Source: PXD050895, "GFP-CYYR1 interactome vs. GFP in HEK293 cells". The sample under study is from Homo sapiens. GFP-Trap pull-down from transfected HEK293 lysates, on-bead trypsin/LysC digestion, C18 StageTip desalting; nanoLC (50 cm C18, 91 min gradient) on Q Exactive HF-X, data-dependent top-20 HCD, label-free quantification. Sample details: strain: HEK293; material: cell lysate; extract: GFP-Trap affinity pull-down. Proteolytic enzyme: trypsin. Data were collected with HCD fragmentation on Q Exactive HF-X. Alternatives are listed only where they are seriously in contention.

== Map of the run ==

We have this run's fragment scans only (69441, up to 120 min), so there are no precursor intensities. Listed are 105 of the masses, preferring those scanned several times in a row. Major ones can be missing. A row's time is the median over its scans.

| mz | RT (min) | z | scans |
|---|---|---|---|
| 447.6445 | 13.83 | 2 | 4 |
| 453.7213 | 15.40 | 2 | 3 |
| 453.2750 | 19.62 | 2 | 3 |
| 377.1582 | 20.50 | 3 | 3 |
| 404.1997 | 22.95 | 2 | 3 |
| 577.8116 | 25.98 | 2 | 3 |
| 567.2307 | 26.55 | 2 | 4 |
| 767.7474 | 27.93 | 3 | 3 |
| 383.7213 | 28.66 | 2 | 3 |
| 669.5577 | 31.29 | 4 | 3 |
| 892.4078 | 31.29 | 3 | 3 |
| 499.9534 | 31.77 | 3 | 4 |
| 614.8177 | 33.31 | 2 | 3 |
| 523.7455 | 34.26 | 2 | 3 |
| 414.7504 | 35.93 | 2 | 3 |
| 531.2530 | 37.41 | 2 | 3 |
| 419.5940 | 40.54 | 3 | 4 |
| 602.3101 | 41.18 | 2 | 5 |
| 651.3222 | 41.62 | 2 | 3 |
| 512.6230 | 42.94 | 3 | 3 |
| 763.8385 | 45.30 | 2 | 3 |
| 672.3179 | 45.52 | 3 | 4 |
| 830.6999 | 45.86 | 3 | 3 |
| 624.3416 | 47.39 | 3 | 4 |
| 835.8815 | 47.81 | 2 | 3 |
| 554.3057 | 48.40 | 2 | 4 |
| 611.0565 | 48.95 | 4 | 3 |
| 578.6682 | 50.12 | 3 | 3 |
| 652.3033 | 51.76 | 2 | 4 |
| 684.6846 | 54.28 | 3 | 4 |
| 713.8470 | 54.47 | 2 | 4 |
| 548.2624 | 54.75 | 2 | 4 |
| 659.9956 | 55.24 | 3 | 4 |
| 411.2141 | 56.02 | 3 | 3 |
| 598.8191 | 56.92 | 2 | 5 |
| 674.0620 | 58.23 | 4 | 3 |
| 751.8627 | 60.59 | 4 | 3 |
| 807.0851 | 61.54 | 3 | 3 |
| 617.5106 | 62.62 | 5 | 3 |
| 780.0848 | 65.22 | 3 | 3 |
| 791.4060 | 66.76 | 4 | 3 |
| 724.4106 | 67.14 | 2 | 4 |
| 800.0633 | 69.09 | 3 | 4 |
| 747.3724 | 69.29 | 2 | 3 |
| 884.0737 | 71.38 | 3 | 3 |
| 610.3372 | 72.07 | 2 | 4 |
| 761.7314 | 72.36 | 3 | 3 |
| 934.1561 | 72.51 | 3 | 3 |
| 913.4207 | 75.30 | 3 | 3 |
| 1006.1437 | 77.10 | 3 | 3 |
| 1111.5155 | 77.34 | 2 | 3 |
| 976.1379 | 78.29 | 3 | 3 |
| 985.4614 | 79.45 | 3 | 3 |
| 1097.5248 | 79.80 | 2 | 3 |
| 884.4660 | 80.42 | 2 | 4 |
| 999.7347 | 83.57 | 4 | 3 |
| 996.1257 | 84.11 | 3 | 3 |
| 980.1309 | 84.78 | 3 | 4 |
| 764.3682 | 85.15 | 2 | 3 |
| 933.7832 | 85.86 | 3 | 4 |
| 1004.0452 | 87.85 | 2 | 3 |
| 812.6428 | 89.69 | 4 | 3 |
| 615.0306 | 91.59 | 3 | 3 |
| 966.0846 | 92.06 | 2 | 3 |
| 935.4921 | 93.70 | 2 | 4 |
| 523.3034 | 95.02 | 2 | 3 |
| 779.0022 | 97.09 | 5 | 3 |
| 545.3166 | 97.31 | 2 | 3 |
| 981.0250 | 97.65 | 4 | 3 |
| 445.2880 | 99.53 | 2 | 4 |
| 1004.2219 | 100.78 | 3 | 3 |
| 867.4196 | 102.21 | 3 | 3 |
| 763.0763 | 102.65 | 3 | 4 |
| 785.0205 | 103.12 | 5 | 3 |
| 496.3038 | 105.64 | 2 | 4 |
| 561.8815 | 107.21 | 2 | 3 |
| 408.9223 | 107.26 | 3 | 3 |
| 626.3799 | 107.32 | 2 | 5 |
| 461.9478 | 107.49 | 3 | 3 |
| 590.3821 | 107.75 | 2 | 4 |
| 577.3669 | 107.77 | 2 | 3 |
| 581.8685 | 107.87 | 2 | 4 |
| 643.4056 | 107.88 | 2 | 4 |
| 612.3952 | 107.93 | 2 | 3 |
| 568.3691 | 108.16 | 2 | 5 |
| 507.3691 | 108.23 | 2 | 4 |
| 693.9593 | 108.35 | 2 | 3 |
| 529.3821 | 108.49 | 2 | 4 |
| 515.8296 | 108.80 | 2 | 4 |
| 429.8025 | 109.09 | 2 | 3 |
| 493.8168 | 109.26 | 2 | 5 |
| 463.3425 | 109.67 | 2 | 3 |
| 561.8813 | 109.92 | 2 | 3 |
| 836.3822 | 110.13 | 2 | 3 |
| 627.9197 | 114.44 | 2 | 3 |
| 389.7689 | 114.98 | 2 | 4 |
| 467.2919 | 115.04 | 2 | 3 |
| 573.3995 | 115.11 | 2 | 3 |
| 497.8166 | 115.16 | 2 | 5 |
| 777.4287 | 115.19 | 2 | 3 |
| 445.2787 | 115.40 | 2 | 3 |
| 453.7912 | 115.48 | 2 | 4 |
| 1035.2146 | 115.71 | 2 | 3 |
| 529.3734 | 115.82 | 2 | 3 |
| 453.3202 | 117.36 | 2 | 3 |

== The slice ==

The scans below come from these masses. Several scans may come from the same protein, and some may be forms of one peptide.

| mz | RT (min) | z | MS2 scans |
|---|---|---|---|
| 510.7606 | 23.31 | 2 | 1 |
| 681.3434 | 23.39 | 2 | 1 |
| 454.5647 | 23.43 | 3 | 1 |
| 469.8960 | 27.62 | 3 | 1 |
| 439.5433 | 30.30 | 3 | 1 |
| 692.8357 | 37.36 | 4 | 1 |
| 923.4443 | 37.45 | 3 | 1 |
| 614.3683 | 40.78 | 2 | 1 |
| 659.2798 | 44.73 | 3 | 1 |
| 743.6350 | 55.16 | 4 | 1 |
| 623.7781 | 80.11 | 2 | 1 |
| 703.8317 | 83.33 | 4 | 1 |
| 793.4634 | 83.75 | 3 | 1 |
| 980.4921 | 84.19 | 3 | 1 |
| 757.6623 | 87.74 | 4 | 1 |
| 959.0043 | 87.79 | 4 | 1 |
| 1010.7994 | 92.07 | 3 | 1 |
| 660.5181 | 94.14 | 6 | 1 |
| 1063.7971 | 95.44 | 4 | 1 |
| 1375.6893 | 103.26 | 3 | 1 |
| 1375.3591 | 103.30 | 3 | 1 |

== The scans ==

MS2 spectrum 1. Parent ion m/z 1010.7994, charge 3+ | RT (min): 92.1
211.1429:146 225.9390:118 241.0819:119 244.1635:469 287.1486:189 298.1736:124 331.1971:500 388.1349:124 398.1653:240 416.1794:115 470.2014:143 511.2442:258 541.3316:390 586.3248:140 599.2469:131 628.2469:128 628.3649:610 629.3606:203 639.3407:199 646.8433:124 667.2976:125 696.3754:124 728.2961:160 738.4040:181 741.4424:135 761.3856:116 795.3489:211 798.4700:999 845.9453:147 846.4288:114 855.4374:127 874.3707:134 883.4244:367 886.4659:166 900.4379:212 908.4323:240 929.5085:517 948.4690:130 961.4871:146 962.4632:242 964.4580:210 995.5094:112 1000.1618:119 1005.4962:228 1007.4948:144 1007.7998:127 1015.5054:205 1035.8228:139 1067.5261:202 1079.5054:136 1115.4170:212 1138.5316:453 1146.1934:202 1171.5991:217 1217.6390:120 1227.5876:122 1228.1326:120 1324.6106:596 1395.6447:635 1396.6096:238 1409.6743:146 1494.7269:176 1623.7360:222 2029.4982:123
Fragment annotation: 244.1635 -> y(2) +PK, 331.1971 -> y(3) +S, 541.3316 -> y(5) +PI, 628.3649 -> y(6) +S, 741.4424 -> y(7) +I, 798.4700 -> y(8) +G, 929.5085 -> y(9) +M, 586.3248 -> y(11)++ +EL, 416.1794 -> b(4), 874.3707 -> b(8), 398.1653 -> b(4)-H2O, 511.2442 -> b(5)-H2O, 728.2961 -> b(7)-NH3, 298.1736 -> internal-ISP, 388.1349 -> internal-EEE, 470.2014 -> internal-EPGW, 599.2469 -> internal-PGWEE
Interpretation: AEQSISEEPGWEEEEEELMGISPISPK, 90%
Source protein: BSD domain-containing protein 1 (BSDC1, Q9NW68)

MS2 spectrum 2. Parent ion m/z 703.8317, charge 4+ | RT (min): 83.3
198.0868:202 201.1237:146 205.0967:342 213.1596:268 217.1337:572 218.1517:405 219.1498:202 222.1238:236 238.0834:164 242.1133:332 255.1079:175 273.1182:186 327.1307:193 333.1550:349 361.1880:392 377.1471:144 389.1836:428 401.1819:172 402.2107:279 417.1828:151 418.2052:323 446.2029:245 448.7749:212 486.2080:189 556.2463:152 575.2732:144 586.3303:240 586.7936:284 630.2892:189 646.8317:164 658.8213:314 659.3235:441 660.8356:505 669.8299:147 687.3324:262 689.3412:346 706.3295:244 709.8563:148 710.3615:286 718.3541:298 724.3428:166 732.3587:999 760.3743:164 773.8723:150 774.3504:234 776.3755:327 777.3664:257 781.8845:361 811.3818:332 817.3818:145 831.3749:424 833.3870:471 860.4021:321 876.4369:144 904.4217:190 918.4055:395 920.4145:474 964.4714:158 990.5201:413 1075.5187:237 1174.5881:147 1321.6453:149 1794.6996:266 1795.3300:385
Fragment annotation: nothing assigned
Interpretation: unassigned

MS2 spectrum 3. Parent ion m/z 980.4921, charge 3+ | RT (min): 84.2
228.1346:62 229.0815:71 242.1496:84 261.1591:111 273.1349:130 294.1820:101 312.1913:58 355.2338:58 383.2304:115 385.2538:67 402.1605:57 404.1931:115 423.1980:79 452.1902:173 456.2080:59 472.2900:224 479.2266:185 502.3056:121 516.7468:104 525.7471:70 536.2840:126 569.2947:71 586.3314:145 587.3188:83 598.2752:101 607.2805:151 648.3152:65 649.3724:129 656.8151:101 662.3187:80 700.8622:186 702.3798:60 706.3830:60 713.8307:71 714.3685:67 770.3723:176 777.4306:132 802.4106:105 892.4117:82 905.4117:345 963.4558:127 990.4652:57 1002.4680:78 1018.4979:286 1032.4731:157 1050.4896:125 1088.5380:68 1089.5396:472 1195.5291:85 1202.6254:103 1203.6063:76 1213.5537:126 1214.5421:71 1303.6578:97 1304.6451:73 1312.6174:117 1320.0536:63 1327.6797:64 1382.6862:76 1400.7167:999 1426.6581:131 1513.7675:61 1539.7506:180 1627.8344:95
Fragment annotation: 385.2538 -> y(3) +PLR, 472.2900 -> y(4) +S, 587.3188 -> y(5) +D, 802.4106 -> y(7) +NT, 905.4117 -> y(8) +C, 1018.4979 -> y(9) +L, 1089.5396 -> y(10) +A, 1202.6254 -> y(11) +I, 1303.6578 -> y(12) +T, 1400.7167 -> y(13) +P, 700.8622 -> y(13)++, 1627.8344 -> y(15) +NL, 452.1902 -> b(4), 662.3187 -> b(6) +PL, 892.4117 -> b(8) +TE, 963.4558 -> b(9) +A, 1050.4896 -> b(10) +S, 525.7471 -> b(10)++, 1213.5537 -> b(11) +Y, 607.2805 -> b(11)++, 1312.6174 -> b(12) +V, 656.8151 -> b(12)++, 1426.6581 -> b(13) +N, 713.8307 -> b(13)++, 1539.7506 -> b(14) +L, 770.3723 -> b(14)++, 228.1346 -> y(4)-NH3++, 569.2947 -> y(5)-H2O, 1382.6862 -> y(13)-H2O, 1032.4731 -> b(10)-H2O, 516.7468 -> b(10)-H2O++, 1195.5291 -> b(11)-H2O, 598.2752 -> b(11)-H2O++, 294.1820 -> internal-PLT-H2O, 312.1913 -> internal-PLT, 383.2304 -> internal-PTIA
Interpretation: ADHQPLTEASYVNLPTIALCNTDSPLR, 99%
Source protein: Small ribosomal subunit protein uS2 (RPSA, P08865) (or a close relative)

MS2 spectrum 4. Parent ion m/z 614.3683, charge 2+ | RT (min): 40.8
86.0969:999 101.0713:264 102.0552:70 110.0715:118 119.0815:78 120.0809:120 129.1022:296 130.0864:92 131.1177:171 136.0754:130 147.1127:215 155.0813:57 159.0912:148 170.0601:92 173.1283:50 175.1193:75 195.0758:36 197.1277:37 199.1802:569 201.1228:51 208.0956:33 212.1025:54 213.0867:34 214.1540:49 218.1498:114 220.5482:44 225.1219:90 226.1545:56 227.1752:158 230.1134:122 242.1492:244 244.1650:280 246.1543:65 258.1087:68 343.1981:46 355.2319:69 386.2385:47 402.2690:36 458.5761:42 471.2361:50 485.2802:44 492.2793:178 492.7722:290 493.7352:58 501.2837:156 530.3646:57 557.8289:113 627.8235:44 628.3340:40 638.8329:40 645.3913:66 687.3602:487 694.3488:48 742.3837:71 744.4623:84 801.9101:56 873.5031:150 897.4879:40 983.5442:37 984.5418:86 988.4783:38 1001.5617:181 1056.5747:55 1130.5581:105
Fragment annotation: 147.1127 -> y(1) +K, 744.4623 -> y(6), 873.5031 -> y(7) +E, 242.1492 -> b(2) +QL, 355.2319 -> b(3) +L, 129.1022 -> y(1)-H2O, 130.0864 -> y(1)-NH3, 485.2802 -> y(8)-NH3++, 225.1219 -> b(2)-NH3, 101.0713 -> a(1), 214.1540 -> a(2), 86.0969 -> imm. L/I, 102.0552 -> imm. E
Interpretation: QLLEDIQKLK, 90%
Source protein: Cytohesin-4 (CYTH4, Q9UIA0)

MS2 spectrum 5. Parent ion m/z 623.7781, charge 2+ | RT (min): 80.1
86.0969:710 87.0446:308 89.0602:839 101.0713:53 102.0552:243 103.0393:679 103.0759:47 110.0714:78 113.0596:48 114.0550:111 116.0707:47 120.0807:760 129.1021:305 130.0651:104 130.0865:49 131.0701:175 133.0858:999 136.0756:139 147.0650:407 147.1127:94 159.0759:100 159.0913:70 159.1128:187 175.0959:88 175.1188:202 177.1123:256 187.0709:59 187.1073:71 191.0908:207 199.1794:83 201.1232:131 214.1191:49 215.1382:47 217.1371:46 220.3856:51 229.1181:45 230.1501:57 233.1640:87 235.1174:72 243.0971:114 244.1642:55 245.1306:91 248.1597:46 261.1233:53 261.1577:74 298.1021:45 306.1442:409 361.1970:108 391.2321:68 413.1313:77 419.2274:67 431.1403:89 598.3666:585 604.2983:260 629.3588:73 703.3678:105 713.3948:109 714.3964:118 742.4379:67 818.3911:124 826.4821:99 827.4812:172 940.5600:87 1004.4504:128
Fragment annotation: 175.1188 -> y(1) +R, 361.1970 -> y(2) +W, 604.2983 -> y(4) +GW, 703.3678 -> y(5) +V, 818.3911 -> y(6) +D, 1004.4504 -> y(8) +GE, 114.0550 -> b(1) +[Acetyl]-A, 243.0971 -> b(2) +E, 102.0552 -> imm. E, 159.0913 -> imm. W
Interpretation: [Acetyl]-AEGEDVGWWR, 90%
Source protein: BSD domain-containing protein 1 (BSDC1, Q9NW68)

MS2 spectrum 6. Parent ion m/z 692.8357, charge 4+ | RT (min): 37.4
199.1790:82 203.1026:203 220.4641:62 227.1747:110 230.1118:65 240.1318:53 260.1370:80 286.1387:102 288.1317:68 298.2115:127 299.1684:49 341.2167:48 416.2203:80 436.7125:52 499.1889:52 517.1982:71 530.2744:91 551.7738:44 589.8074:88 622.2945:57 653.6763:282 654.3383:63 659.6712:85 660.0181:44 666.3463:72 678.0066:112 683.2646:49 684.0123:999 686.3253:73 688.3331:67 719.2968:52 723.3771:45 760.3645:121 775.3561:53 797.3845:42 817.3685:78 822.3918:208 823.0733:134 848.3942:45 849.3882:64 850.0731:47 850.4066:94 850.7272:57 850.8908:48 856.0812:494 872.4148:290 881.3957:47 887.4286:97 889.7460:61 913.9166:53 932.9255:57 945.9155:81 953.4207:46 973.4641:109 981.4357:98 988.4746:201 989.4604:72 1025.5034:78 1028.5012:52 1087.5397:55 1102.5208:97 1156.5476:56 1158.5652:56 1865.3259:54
Fragment annotation: 416.2203 -> y(4), 530.2744 -> y(5) +N, 688.3331 -> y(7) +SA, 775.3561 -> y(8) +S, 872.4148 -> y(9) +P, 436.7125 -> y(9)++, 973.4641 -> y(10) +T, 1102.5208 -> y(11) +E, 849.3882 -> y(17)++, 1025.5034 -> y(20)++ +PRV, 684.0123 -> y(20)+++, 760.3645 -> y(22)+++ +ND, 822.3918 -> y(23)+++ +W, 856.0812 -> y(24)+++ +T, 889.7460 -> y(25)+++ +T, 203.1026 -> b(2) +TT, 719.2968 -> b(6), 286.1387 -> b(3)-H2O, 988.4746 -> b(18)-H2O++, 260.1370 -> internal-TW-CO, 288.1317 -> internal-TW, 517.1982 -> internal-TWND
Interpretation: TTTWNDPRVPSEGPKETPSSANGPSR, 90%
Source protein: BAG family molecular chaperone regulator 3 (BAG3, O95817)

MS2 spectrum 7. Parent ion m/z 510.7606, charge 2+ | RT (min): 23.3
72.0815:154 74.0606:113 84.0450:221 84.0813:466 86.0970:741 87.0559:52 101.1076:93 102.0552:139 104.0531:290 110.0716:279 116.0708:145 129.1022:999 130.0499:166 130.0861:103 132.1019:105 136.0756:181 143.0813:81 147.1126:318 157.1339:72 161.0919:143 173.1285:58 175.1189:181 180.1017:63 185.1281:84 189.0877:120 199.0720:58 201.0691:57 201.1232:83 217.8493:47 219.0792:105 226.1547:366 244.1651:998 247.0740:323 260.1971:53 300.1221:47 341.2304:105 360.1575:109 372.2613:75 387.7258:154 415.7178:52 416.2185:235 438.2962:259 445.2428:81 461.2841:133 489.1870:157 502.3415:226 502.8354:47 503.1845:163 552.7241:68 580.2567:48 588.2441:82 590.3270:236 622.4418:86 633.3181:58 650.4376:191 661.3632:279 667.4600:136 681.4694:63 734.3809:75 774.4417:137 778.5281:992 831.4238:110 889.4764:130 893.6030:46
Fragment annotation: 175.1189 -> y(1) +R, 461.2841 -> y(4) +SAK, 590.3270 -> y(5) +E, 661.3632 -> y(6) +A, 774.4417 -> y(7) +L, 387.7258 -> y(7)++, 889.4764 -> y(8) +D, 445.2428 -> y(8)++, 247.0740 -> b(2) +MD, 360.1575 -> b(3) +L, 219.0792 -> a(2), 84.0450 -> imm. E-H2O, 84.0813 -> imm. K-NH3, 86.0970 -> imm. L/I, 101.1076 -> imm. K, 102.0552 -> imm. E, 104.0531 -> imm. M
Interpretation: MDLAESAKR, 99%
Source protein: Elongator complex protein 4 (ELP4, Q96EB1)

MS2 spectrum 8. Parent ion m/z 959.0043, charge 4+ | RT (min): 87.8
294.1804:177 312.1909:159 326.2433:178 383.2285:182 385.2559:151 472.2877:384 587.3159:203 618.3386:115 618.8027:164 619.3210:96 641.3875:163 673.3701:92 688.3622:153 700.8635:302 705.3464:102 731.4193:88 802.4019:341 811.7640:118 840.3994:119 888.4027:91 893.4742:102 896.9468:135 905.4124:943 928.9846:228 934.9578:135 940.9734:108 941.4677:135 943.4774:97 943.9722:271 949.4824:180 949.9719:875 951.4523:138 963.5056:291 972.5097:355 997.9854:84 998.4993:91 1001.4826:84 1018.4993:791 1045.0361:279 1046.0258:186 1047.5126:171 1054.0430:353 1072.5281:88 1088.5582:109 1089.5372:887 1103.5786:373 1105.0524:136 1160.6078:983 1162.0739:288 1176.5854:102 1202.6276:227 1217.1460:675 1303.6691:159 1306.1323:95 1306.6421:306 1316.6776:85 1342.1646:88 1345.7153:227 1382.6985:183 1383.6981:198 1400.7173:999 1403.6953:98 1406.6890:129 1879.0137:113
Compared with scan 3, this peptide measures about 893.53 Da heavier. The peaks in common include that scan's y(7), y(8), y(9), y(10), y(11), y(12), y(13) and y(13)++. Moved by the same mass, divided by the ion's charge: that scan's b(4) to 1345.7153 (b(12) here), b(10)++ to 972.5097 (b(18)++ here), b(11)++ to 1054.0430 (b(19)++ here), b(12)++ to 1103.5786 (b(20)++ here), b(13)++ to 1160.6078 (b(21)++ here).
Fragment annotation: 385.2559 -> y(3) +PLR, 472.2877 -> y(4) +S, 587.3159 -> y(5) +D, 688.3622 -> y(6) +T, 802.4019 -> y(7) +N, 905.4124 -> y(8) +C, 1018.4993 -> y(9) +L, 1089.5372 -> y(10) +A, 1202.6276 -> y(11) +I, 1303.6691 -> y(12) +T, 1400.7173 -> y(13) +P, 700.8635 -> y(13)++, 326.2433 -> b(3) +LLV, 641.3875 -> b(6) +VTD, 1345.7153 -> b(12), 673.3701 -> b(12)++, 893.4742 -> b(16)++, 972.5097 -> b(18)++ +AS, 1054.0430 -> b(19)++ +Y, 1103.5786 -> b(20)++ +V, 1160.6078 -> b(21)++ +N, 1217.1460 -> b(22)++ +L, 811.7640 -> b(22)+++, 1001.4826 -> y(9)-NH3, 1382.6985 -> y(13)-H2O, 1383.6981 -> y(13)-NH3, 963.5056 -> b(18)-H2O++, 1045.0361 -> b(19)-H2O++, 294.1804 -> internal-PLT-H2O, 312.1909 -> internal-PLT, 383.2285 -> internal-PTIA, 705.3464 -> internal-PRADHQ
Interpretation: LLVVTDPRADHQPLTEASYVNLPTIALCNTDSPLR, 99%
Source protein: Small ribosomal subunit protein uS2 (RPSA, P08865) (or a close relative)

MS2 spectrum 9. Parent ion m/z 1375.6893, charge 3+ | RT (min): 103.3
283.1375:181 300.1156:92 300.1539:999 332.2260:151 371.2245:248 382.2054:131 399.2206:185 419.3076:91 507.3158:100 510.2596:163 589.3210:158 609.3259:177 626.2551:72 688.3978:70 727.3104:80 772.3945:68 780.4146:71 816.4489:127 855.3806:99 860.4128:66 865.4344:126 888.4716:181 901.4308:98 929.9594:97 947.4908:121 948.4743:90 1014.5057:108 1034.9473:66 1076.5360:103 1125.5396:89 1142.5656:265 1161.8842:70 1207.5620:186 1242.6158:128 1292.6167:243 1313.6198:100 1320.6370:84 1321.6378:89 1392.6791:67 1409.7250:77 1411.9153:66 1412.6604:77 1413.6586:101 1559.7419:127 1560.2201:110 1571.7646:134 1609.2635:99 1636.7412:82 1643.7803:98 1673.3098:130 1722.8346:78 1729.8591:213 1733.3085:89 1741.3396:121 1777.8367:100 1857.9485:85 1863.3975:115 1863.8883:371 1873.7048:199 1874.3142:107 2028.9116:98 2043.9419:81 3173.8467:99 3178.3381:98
Fragment annotation: 332.2260 -> y(3) +KGK, 589.3210 -> y(6) +AAD, 688.3978 -> y(7) +V, 816.4489 -> y(9) +GA, 947.4908 -> y(10) +M, 1076.5360 -> y(11) +E, 1207.5620 -> y(12) +M, 1320.6370 -> y(13) +I, 1729.8591 -> y(17), 865.4344 -> y(17)++, 1857.9485 -> y(18) +Q, 1292.6167 -> y(25)++, 1559.7419 -> y(29)++, 1609.2635 -> y(30)++ +V, 1673.3098 -> y(31)++ +Q, 1722.8346 -> y(32)++ +V, 1863.8883 -> y(35)++ +PGQ, 300.1539 -> b(3) +AID, 399.2206 -> b(4) +V, 780.4146 -> b(8), 1777.8367 -> y(33)-H2O++, 371.2245 -> a(4), 283.1375 -> internal-PGQ, 382.2054 -> internal-VPGQ, 510.2596 -> internal-PGQVQ, 609.3259 -> internal-PGQVQV, 1321.6378 -> y(13) M+1
Interpretation: AIDVPGQVQVYELQ[Deamidated]PSNLEADQPLQAIMEMGAVAADKGK, 75%; or AIDVPGQVQVYELQPSNLEADQ[Deamidated]PLQAIMEMGAVAADKGK, 5%; or something unlisted, 20%
Localization is not certain.
Source protein: BAG family molecular chaperone regulator 3 (BAG3, O95817), if the peptide is right

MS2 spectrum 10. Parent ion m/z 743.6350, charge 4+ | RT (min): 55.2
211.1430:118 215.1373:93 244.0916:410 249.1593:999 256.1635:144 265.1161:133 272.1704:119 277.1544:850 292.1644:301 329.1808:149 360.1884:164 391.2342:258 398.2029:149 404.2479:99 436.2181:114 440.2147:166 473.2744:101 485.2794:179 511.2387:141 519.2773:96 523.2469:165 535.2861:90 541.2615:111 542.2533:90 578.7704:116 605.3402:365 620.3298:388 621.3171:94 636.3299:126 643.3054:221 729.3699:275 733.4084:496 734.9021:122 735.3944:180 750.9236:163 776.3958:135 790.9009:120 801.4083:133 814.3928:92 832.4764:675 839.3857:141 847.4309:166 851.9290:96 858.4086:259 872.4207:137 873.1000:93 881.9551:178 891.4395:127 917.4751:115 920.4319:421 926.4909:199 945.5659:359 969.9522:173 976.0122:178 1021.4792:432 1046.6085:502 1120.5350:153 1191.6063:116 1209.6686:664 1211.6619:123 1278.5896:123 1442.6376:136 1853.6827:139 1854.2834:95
Fragment annotation: 436.2181 -> y(4), 535.2861 -> y(5) +V, 729.3699 -> y(7) +GH, 858.4086 -> y(8) +E, 1021.4792 -> y(9) +Y, 511.2387 -> y(9)++, 1120.5350 -> y(10) +V, 1191.6063 -> y(11) +A, 1278.5896 -> y(12) +S, 801.4083 -> y(15)++ +PLL, 851.9290 -> y(16)++ +T, 244.0916 -> b(3) +GAD, 542.2533 -> b(6) +INA, 578.7704 -> b(11)++, 790.9009 -> b(15)++, 847.4309 -> b(16)++ +L, 926.4909 -> b(18)++ +SA, 976.0122 -> b(19)++ +V, 881.9551 -> b(17)-H2O++, 917.4751 -> b(18)-H2O++
Interpretation: GADINAPDKHHITPLLSAVYEGHVSCVK, 99%
Source protein: Myotrophin (MTPN, P58546)
Likely interfering peptide: YLYTLVITDKEK, charge 2, m/z 743.41; its peaks: 277.1544 -> b(2), 404.2479 -> y(3), 440.2147 -> b(3), 541.2615 -> b(4), 1209.6686 -> y(10)

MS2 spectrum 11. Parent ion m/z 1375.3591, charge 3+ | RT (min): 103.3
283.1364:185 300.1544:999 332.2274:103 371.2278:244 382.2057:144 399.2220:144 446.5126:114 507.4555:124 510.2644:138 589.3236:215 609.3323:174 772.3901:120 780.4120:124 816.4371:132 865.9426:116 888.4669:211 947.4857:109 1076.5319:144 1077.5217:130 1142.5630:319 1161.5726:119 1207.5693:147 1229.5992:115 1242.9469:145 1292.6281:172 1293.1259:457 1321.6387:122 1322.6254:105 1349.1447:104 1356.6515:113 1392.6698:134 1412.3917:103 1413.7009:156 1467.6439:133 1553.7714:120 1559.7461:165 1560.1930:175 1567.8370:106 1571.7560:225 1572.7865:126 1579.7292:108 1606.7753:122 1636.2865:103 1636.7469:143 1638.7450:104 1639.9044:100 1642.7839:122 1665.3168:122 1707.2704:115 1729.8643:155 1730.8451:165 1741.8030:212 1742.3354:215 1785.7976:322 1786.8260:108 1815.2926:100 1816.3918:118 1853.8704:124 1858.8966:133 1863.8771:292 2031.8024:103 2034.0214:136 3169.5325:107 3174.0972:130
Fragment annotation: 332.2274 -> y(3) +KGK, 589.3236 -> y(6) +AAD, 816.4371 -> y(9) +GAV, 947.4857 -> y(10) +M, 1076.5319 -> y(11) +E, 1207.5693 -> y(12) +M, 1729.8643 -> y(17), 1292.6281 -> y(25)++, 1356.6515 -> y(26)++ +Q, 300.1544 -> b(3) +AID, 399.2220 -> b(4) +V, 780.4120 -> b(8), 371.2278 -> a(4), 283.1364 -> internal-PGQ, 382.2057 -> internal-VPGQ, 510.2644 -> internal-PGQVQ, 609.3323 -> internal-PGQVQV, 1293.1259 -> y(25)++ M+1
Interpretation: AIDVPGQVQVYELQPSNLEADQPLQAIMEMGAVAADKGK, 90%
Source protein: BAG family molecular chaperone regulator 3 (BAG3, O95817)

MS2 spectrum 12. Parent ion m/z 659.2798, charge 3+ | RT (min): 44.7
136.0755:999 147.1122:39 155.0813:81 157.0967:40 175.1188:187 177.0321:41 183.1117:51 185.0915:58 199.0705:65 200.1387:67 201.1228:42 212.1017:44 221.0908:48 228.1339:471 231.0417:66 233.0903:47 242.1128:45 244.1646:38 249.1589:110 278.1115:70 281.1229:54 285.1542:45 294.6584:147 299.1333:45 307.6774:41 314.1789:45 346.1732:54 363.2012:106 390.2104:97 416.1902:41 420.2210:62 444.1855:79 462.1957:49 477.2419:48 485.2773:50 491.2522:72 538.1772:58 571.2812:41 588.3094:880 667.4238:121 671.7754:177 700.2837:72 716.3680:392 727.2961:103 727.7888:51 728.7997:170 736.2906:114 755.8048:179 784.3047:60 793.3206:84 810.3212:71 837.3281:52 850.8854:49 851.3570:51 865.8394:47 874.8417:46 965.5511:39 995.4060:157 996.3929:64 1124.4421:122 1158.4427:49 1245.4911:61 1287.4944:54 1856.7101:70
Fragment annotation: 147.1122 -> y(1) +K, 477.2419 -> y(4) +MAQ, 793.3206 -> b(7), 995.4060 -> b(9) +DS, 1124.4421 -> b(10) +E
Interpretation: DNSSLEFDSEM[Oxidation]VEMAQK, 75%; or DNSSLEFDSEMVEM[Oxidation]AQK, 10%
Localization is not certain.
Source protein: BBSome complex member BBS4 (BBS4, Q96RK4)

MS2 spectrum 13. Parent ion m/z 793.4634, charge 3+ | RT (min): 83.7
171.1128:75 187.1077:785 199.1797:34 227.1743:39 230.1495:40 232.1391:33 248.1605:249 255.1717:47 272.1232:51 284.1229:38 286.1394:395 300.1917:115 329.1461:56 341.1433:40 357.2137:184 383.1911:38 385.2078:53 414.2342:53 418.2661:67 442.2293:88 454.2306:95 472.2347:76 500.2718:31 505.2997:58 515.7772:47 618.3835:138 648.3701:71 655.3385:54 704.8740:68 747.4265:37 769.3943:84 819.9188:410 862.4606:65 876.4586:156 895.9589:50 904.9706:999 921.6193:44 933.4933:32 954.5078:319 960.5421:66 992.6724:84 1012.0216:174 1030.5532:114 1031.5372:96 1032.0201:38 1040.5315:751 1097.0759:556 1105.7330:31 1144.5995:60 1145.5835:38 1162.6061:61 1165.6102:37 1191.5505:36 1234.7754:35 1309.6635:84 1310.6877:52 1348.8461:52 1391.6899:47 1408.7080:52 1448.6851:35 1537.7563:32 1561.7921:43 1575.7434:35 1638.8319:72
Fragment annotation: 648.3701 -> y(6), 747.4265 -> y(7) +V, 862.4606 -> y(8) +D, 933.4933 -> y(9) +A, 1030.5532 -> y(10) +P, 515.7772 -> y(10)++, 1144.5995 -> y(11) +N, 227.1743 -> b(2) +LL, 921.6193 -> b(9), 992.6724 -> b(10) +A, 1105.7330 -> b(11) +I, 1234.7754 -> b(12) +E, 1348.8461 -> b(13) +N, 199.1797 -> a(2)
Interpretation: LLLAARAIVAIENPADVSVISSR, 90%
Source protein: Small ribosomal subunit protein uS2 (RPSA, P08865) (or a close relative)
Likely interfering peptide: SVLGDVGITEVFSDRADLSGITK, charge 3, m/z 793.75; its peaks: 187.1077 -> b(2), 248.1605 -> y(2), 300.1917 -> b(3), 357.2137 -> b(4), 418.2661 -> y(4), 472.2347 -> b(5), 505.2997 -> y(5), 618.3835 -> y(6), 960.5421 -> y(9), 1162.6061 -> y(11), 1309.6635 -> y(12), 1638.8319 -> y(15)

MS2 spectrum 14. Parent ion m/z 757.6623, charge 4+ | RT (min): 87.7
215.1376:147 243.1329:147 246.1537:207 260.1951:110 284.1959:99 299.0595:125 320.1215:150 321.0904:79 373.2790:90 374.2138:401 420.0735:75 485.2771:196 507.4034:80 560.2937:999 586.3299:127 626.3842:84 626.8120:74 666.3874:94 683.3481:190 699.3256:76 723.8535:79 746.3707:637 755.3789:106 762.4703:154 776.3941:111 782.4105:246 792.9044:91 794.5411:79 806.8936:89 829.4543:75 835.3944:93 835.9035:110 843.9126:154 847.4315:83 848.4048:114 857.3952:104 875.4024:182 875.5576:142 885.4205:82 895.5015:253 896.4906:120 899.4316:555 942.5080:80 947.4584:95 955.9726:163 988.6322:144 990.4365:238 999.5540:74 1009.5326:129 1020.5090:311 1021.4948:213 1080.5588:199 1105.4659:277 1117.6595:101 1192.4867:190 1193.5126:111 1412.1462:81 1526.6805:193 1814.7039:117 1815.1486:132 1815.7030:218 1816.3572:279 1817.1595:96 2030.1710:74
Fragment annotation: 260.1951 -> y(2) +LK, 373.2790 -> y(3) +L, 762.4703 -> y(6) +EFL, 875.5576 -> y(7) +L, 988.6322 -> y(8) +I, 215.1376 -> b(2) +TL, 806.8936 -> b(15)++, 835.3944 -> b(16)++ +G, 899.4316 -> b(17)++ +Q, 955.9726 -> b(18)++ +L, 947.4584 -> b(18)-NH3++, 835.9035 -> b(16)++ M+1
Interpretation: TLEGGRKPLHYAADCGQLEILEFLLLK, 90%
Source protein: Myotrophin (MTPN, P58546)

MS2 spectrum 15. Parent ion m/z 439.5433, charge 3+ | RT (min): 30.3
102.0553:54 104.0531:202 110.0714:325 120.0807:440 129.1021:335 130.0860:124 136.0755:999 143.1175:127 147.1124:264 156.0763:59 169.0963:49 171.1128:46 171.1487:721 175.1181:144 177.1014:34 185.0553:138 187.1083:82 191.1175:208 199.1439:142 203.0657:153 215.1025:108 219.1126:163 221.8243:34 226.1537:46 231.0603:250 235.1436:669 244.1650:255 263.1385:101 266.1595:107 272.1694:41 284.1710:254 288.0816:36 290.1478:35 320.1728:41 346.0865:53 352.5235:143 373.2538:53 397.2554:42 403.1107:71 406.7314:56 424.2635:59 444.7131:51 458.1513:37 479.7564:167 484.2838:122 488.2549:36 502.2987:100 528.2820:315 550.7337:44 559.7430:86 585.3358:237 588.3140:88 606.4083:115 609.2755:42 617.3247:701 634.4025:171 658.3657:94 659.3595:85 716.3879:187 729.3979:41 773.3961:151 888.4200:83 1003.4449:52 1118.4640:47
Fragment annotation: 147.1124 -> y(1) +K, 284.1710 -> y(2) +H, 397.2554 -> y(3) +L, 484.2838 -> y(4) +S, 585.3358 -> y(5) +T, 773.3961 -> y(7) +GM, 888.4200 -> y(8) +D, 444.7131 -> y(8)++, 1003.4449 -> y(9) +D, 1118.4640 -> y(10) +D, 559.7430 -> y(10)++, 609.2755 -> y(11)++ +V, 199.1439 -> b(2) +VV, 129.1021 -> y(1)-H2O, 130.0860 -> y(1)-NH3, 266.1595 -> y(2)-H2O, 550.7337 -> y(10)-H2O++, 171.1487 -> a(2), 288.0816 -> internal-DDG, 346.0865 -> internal-DDD, 403.1107 -> internal-DDDG, 104.0531 -> imm. M, 110.0714 -> imm. H
Interpretation: VVDDDGMTSLHK, 99%
Source protein: Ankyrin repeat domain-containing protein 39 (ANKRD39, Q53RE8)
Likely interfering peptide: YVDEVVR, charge 2, m/z 440.23; its peaks: 175.1181 -> y(1), 263.1385 -> b(2), 373.2538 -> y(3), 502.2987 -> y(4), 617.3247 -> y(5), 716.3879 -> y(6)

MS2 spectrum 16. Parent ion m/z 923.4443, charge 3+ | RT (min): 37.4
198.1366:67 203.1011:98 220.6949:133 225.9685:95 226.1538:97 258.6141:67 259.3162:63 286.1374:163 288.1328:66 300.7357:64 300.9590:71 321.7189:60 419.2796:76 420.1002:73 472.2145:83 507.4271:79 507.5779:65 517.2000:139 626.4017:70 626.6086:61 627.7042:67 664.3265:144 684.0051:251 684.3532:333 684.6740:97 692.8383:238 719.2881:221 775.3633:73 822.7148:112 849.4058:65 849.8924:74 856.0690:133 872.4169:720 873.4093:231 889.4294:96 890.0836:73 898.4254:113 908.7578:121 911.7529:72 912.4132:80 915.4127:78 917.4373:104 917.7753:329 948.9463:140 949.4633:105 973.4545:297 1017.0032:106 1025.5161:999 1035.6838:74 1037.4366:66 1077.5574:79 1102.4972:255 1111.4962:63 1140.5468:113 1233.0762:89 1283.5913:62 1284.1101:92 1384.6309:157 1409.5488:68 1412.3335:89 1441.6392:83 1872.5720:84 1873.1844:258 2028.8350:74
Same neutral mass as scan 6, in a different charge state and at about the same time. Shared peaks include that scan's b(6), y(8), y(9), y(10), y(11), y(17)++, y(20)++ and y(24)+++.
Fragment annotation: 775.3633 -> y(8), 872.4169 -> y(9) +P, 973.4545 -> y(10) +T, 1102.4972 -> y(11) +E, 664.3265 -> y(13)++ +PK, 849.4058 -> y(17)++, 1025.5161 -> y(20)++ +PRV, 1233.0762 -> y(23)++ +WND, 1283.5913 -> y(24)++ +T, 856.0690 -> y(24)+++, 203.1011 -> b(2) +TT, 719.2881 -> b(6), 1384.6309 -> b(12), 692.8383 -> b(12)++, 1441.6392 -> b(13) +G, 898.4254 -> b(16)++ +PKE, 948.9463 -> b(17)++ +T, 1017.0032 -> y(20)-NH3++, 286.1374 -> b(3)-H2O, 472.2145 -> b(4)-H2O, 889.4294 -> b(16)-H2O++, 1111.4962 -> b(21)-NH3++, 917.4373 -> prec-H2O+++, 917.7753 -> prec-NH3+++, 226.1538 -> internal-PK, 288.1328 -> internal-TW, 517.2000 -> internal-TWND
Interpretation: TTTWNDPRVPSEGPKETPSSANGPSR, 90%
Source protein: BAG family molecular chaperone regulator 3 (BAG3, O95817)

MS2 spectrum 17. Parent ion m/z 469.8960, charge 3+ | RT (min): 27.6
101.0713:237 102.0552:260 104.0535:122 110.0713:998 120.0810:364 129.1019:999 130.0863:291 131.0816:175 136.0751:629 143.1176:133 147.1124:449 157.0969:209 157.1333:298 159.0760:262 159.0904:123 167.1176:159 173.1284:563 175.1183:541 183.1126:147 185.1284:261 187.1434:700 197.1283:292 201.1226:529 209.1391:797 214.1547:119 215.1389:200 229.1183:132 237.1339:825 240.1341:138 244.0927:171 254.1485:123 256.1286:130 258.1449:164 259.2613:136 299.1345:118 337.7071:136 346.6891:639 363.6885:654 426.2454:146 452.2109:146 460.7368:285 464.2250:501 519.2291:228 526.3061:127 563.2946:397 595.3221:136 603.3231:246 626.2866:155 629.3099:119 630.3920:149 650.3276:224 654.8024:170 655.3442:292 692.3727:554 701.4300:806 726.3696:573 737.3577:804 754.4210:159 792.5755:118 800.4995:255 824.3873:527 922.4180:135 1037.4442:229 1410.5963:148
Fragment annotation: 147.1124 -> y(1) +K, 595.3221 -> y(4) +EYR, 692.3727 -> y(5) +P, 346.6891 -> y(5)++, 922.4180 -> y(7) +DD, 1037.4442 -> y(8) +D, 519.2291 -> y(8)++, 626.2866 -> y(10)++ +TI, 654.8024 -> y(11)++ +G, 157.0969 -> b(2) +VG, 258.1449 -> b(3) +T, 130.0863 -> y(1)-NH3, 240.1341 -> b(3)-H2O, 129.1019 -> a(2), 464.2250 -> prec-NH3+++, 102.0552 -> imm. E, 136.0751 -> imm. Y
Interpretation: VGTIDDDPEYRK, 99%
Source protein: Regulator of nonsense transcripts 3B (UPF3B, Q9BZI7)
Likely interfering peptide: LSSSVSAMR, charge 2, m/z 469.24; its peaks: 175.1183 -> y(1), 201.1226 -> b(2), 563.2946 -> y(5), 650.3276 -> y(6), 737.3577 -> y(7), 824.3873 -> y(8)

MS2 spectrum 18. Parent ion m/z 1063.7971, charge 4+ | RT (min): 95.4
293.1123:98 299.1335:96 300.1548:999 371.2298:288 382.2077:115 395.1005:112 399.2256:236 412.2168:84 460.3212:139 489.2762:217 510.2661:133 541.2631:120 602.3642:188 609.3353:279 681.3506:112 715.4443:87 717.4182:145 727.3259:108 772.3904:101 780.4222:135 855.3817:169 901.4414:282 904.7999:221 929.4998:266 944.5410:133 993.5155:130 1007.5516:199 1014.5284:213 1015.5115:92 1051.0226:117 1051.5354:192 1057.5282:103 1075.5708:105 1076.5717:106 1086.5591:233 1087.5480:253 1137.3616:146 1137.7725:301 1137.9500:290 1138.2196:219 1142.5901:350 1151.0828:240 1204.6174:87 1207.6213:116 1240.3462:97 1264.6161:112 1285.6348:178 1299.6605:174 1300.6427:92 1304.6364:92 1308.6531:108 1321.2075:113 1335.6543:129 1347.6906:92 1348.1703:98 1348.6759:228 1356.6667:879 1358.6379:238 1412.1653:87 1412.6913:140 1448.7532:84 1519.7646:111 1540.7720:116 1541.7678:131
Relative to scan 11, the neutral mass is about 128.10 Da heavier. The peaks in common include scan 11's b(3), b(4) and b(8). Shifted by that mass: scan 11's y(3) to 460.3212 (y(4) here), y(6) to 717.4182 (y(7) here), y(9) to 944.5410 (y(10) here), y(10) to 1075.5708 (y(11) here), y(11) to 1204.6174 (y(12) here).
Fragment annotation: 460.3212 -> y(4), 717.4182 -> y(7) +AAD, 944.5410 -> y(10) +GAV, 1075.5708 -> y(11) +M, 1204.6174 -> y(12) +E, 1335.6543 -> y(13) +M, 1448.7532 -> y(14) +I, 1519.7646 -> y(15) +A, 929.4998 -> y(18)++ +PLQ, 993.5155 -> y(19)++ +Q, 1051.0226 -> y(20)++ +D, 1086.5591 -> y(21)++ +A, 1151.0828 -> y(22)++ +E, 1207.6213 -> y(23)++ +L, 1264.6161 -> y(24)++ +N, 1356.6667 -> y(26)++ +PS, 904.7999 -> y(26)+++, 1541.7678 -> y(29)++ +ELQ, 300.1548 -> b(3) +AID, 399.2256 -> b(4) +V, 681.3506 -> b(7) +PGQ, 780.4222 -> b(8) +V, 1007.5516 -> b(10) +QV, 1299.6605 -> b(12) +YE, 1540.7720 -> b(14) +LQ, 1142.5901 -> y(22)-NH3++, 1347.6906 -> y(26)-H2O++, 1348.1703 -> y(26)-NH3++, 371.2298 -> a(4), 293.1123 -> internal-YE, 299.1335 -> internal-PSN, 382.2077 -> internal-VPGQ, 412.2168 -> internal-PSNL, 510.2661 -> internal-PGQVQ, 609.3353 -> internal-PGQVQV, 1076.5717 -> y(11) M+1, 1348.6759 -> y(26)-NH3++ M+1
Interpretation: AIDVPGQVQVYELQPSNLEADQPLQAIMEMGAVAADKGKK, 99%
Source protein: BAG family molecular chaperone regulator 3 (BAG3, O95817)

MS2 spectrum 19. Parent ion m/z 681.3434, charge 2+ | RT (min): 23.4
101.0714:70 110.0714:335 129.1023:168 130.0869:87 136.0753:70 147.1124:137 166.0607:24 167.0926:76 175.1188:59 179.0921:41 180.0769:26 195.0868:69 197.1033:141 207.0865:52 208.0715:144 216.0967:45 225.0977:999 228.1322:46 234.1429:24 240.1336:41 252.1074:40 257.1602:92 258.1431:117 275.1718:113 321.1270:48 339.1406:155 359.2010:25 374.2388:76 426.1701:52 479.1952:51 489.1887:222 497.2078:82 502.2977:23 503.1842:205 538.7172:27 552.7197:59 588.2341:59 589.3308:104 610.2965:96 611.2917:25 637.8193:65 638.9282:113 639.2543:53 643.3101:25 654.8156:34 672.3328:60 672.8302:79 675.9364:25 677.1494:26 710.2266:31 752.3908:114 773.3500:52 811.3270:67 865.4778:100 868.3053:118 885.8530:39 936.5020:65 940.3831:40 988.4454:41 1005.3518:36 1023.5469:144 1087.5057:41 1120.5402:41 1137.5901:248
Fragment annotation: 147.1124 -> y(1) +K, 275.1718 -> y(2) +Q, 374.2388 -> y(3) +V, 502.2977 -> y(4) +Q, 589.3308 -> y(5) +S, 752.3908 -> y(6) +Y, 865.4778 -> y(7) +L, 936.5020 -> y(8) +A, 1023.5469 -> y(9) +S, 1137.5901 -> y(10) +N, 637.8193 -> y(11)++ +H, 225.0977 -> b(2) +SH, 339.1406 -> b(3) +N, 426.1701 -> b(4) +S, 497.2078 -> b(5) +A, 610.2965 -> b(6) +L, 773.3500 -> b(7) +Y, 988.4454 -> b(9) +SQ, 1087.5057 -> b(10) +V, 129.1023 -> y(1)-H2O, 130.0869 -> y(1)-NH3, 257.1602 -> y(2)-H2O, 258.1431 -> y(2)-NH3, 207.0865 -> b(2)-H2O, 321.1270 -> b(3)-H2O, 479.1952 -> b(5)-H2O, 197.1033 -> a(2), 672.3328 -> prec-H2O++, 672.8302 -> prec-NH3++, 216.0967 -> internal-SQ, 228.1322 -> internal-QV, 252.1074 -> internal-HN, 101.0714 -> imm. Q, 110.0714 -> imm. H, 136.0753 -> imm. Y
Interpretation: SHNSALYSQVQK, 99%
Source protein: Docking protein 1 (DOK1, Q99704)

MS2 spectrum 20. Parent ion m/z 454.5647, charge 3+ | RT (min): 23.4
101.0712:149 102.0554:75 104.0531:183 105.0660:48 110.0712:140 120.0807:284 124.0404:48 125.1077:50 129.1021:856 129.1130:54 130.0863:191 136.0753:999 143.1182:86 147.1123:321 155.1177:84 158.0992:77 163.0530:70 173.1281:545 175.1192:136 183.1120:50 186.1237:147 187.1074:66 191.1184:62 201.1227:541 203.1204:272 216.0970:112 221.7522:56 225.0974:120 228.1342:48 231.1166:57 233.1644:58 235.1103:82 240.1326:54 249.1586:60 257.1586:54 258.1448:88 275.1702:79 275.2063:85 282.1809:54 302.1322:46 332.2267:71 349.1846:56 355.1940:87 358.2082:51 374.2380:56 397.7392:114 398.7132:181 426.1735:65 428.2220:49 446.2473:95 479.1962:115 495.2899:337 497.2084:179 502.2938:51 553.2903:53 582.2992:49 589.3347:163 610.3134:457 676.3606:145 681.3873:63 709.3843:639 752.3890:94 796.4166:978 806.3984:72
Same neutral mass as scan 19, at another charge and at about the same time. Shared peaks include that scan's b(2), b(4), b(5), y(1), y(2), y(3), y(4) and y(6).
Fragment annotation: 147.1123 -> y(1) +K, 275.1702 -> y(2) +Q, 374.2380 -> y(3) +V, 502.2938 -> y(4) +Q, 752.3890 -> y(6) +YS, 225.0974 -> b(2) +SH, 426.1735 -> b(4) +NS, 497.2084 -> b(5) +A, 129.1021 -> y(1)-H2O, 130.0863 -> y(1)-NH3, 257.1586 -> y(2)-H2O, 258.1448 -> y(2)-NH3, 479.1962 -> b(5)-H2O, 101.0712 -> imm. Q, 110.0712 -> imm. H, 136.0753 -> imm. Y
Interpretation: SHNSALYSQVQK, 99%
Source protein: Docking protein 1 (DOK1, Q99704)
Likely interfering peptide: LSVDYGKK, charge 2, m/z 455.26; its peaks: 201.1227 -> b(2), 275.2063 -> y(2), 332.2267 -> y(3), 495.2899 -> y(4), 610.3134 -> y(5), 709.3843 -> y(6), 796.4166 -> y(7)

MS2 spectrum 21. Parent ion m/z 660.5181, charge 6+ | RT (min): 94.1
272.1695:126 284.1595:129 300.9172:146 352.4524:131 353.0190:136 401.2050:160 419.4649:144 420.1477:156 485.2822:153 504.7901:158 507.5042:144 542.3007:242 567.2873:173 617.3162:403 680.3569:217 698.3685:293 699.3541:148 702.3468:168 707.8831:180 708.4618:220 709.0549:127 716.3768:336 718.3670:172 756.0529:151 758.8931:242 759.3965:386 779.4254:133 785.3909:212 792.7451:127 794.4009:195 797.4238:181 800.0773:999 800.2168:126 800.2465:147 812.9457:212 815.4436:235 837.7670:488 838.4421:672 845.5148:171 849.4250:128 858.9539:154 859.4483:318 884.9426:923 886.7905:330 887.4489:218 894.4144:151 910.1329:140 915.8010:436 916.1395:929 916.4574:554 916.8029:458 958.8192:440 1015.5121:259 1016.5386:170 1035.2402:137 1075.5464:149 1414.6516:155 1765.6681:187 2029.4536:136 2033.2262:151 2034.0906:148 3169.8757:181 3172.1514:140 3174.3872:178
Fragment annotation: 708.4618 -> y(6), 845.5148 -> y(7) +H, 504.7901 -> y(8)++ +Y, 707.8831 -> y(11)++ +YKD, 812.9457 -> y(13)++ +PL, 542.3007 -> y(13)+++, 709.0549 -> y(17)+++, 800.0773 -> y(20)+++ +GSE, 837.7670 -> y(21)+++ +I, 886.7905 -> y(22)+++ +F, 915.8010 -> y(23)+++ +S, 958.8192 -> y(24)+++ +E, 1015.5121 -> y(26)+++ +GL, 617.3162 -> b(6), 716.3768 -> b(7) +V, 815.4436 -> b(8) +V, 284.1595 -> b(3)-H2O, 698.3685 -> b(7)-H2O, 916.1395 -> y(23)+++ M+1
Interpretation: VTTLSDVVVGLESFIGSERETNPLYKDYHGLIHIR, 90%
Source protein: Elongator complex protein 4 (ELP4, Q96EB1)

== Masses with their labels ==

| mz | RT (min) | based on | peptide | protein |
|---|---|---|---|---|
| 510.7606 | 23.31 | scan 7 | MDLAESAKR | ELP4 |
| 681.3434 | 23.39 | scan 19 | SHNSALYSQVQK | DOK1 |
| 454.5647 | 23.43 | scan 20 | SHNSALYSQVQK | DOK1 |
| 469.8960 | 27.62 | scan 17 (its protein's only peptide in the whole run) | VGTIDDDPEYRK | UPF3B (rests on one peptide) |
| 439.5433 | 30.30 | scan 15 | VVDDDGMTSLHK | ANKRD39 |
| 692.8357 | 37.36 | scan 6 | TTTWNDPRVPSEGPKETPSSANGPSR | BAG3 |
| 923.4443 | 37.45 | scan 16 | TTTWNDPRVPSEGPKETPSSANGPSR | BAG3 |
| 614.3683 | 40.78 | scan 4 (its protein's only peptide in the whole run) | QLLEDIQKLK | CYTH4 (rests on one peptide) |
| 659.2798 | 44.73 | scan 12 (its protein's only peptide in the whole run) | DNSSLEFDSEM[Oxidation]VEMAQK (site uncertain) | BBS4 (rests on one peptide) |
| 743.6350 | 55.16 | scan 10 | GADINAPDKHHITPLLSAVYEGHVSCVK | MTPN |
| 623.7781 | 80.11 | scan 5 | [Acetyl]-AEGEDVGWWR | BSDC1 |
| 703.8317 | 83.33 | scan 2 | unlabelled | - |
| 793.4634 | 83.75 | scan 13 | LLLAARAIVAIENPADVSVISSR | RPSA (or a close relative) |
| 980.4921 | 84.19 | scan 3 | ADHQPLTEASYVNLPTIALCNTDSPLR | RPSA (or a close relative) |
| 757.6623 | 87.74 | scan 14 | TLEGGRKPLHYAADCGQLEILEFLLLK | MTPN |
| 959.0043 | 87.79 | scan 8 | LLVVTDPRADHQPLTEASYVNLPTIALCNTDSPLR | RPSA (or a close relative) |
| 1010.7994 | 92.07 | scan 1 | AEQSISEEPGWEEEEEELMGISPISPK | BSDC1 |
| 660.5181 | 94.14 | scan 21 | VTTLSDVVVGLESFIGSERETNPLYKDYHGLIHIR | ELP4 |
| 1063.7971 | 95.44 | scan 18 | AIDVPGQVQVYELQPSNLEADQPLQAIMEMGAVAADKGKK | BAG3 |
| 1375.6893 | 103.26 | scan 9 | AIDVPGQVQVYELQ[Deamidated]PSNLEADQPLQAIMEMGAVAADKGK (uncertain) | BAG3, if the peptide is right |
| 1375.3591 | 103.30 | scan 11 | AIDVPGQVQVYELQPSNLEADQPLQAIMEMGAVAADKGK | BAG3 |

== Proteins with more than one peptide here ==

- Scans 1 and 5: 2 peptides of BSD domain-containing protein 1 (BSDC1, Q9NW68). These scans cover residues 2-11 and 211-237 of its 430 residues.
- Scans 3, 8 and 13: 3 peptides of Small ribosomal subunit protein uS2 (RPSA, P08865). These scans cover residues 58-80 and 121-155 of its 295 residues. Each could also come from a close relative.
- Scans 6, 11, 16 and 18: 3 peptides of BAG family molecular chaperone regulator 3 (BAG3, O95817). These scans cover residues 46-71 and 498-537 of its 575 residues. Scan 9 may belong here too.
- Scans 7 and 21: 2 peptides of Elongator complex protein 4 (ELP4, Q96EB1). These scans cover residues 317-351 and 399-407 of its 424 residues.
- Scans 10 and 14: 2 peptides of Myotrophin (MTPN, P58546). These scans cover residues 31-85 of its 118 residues.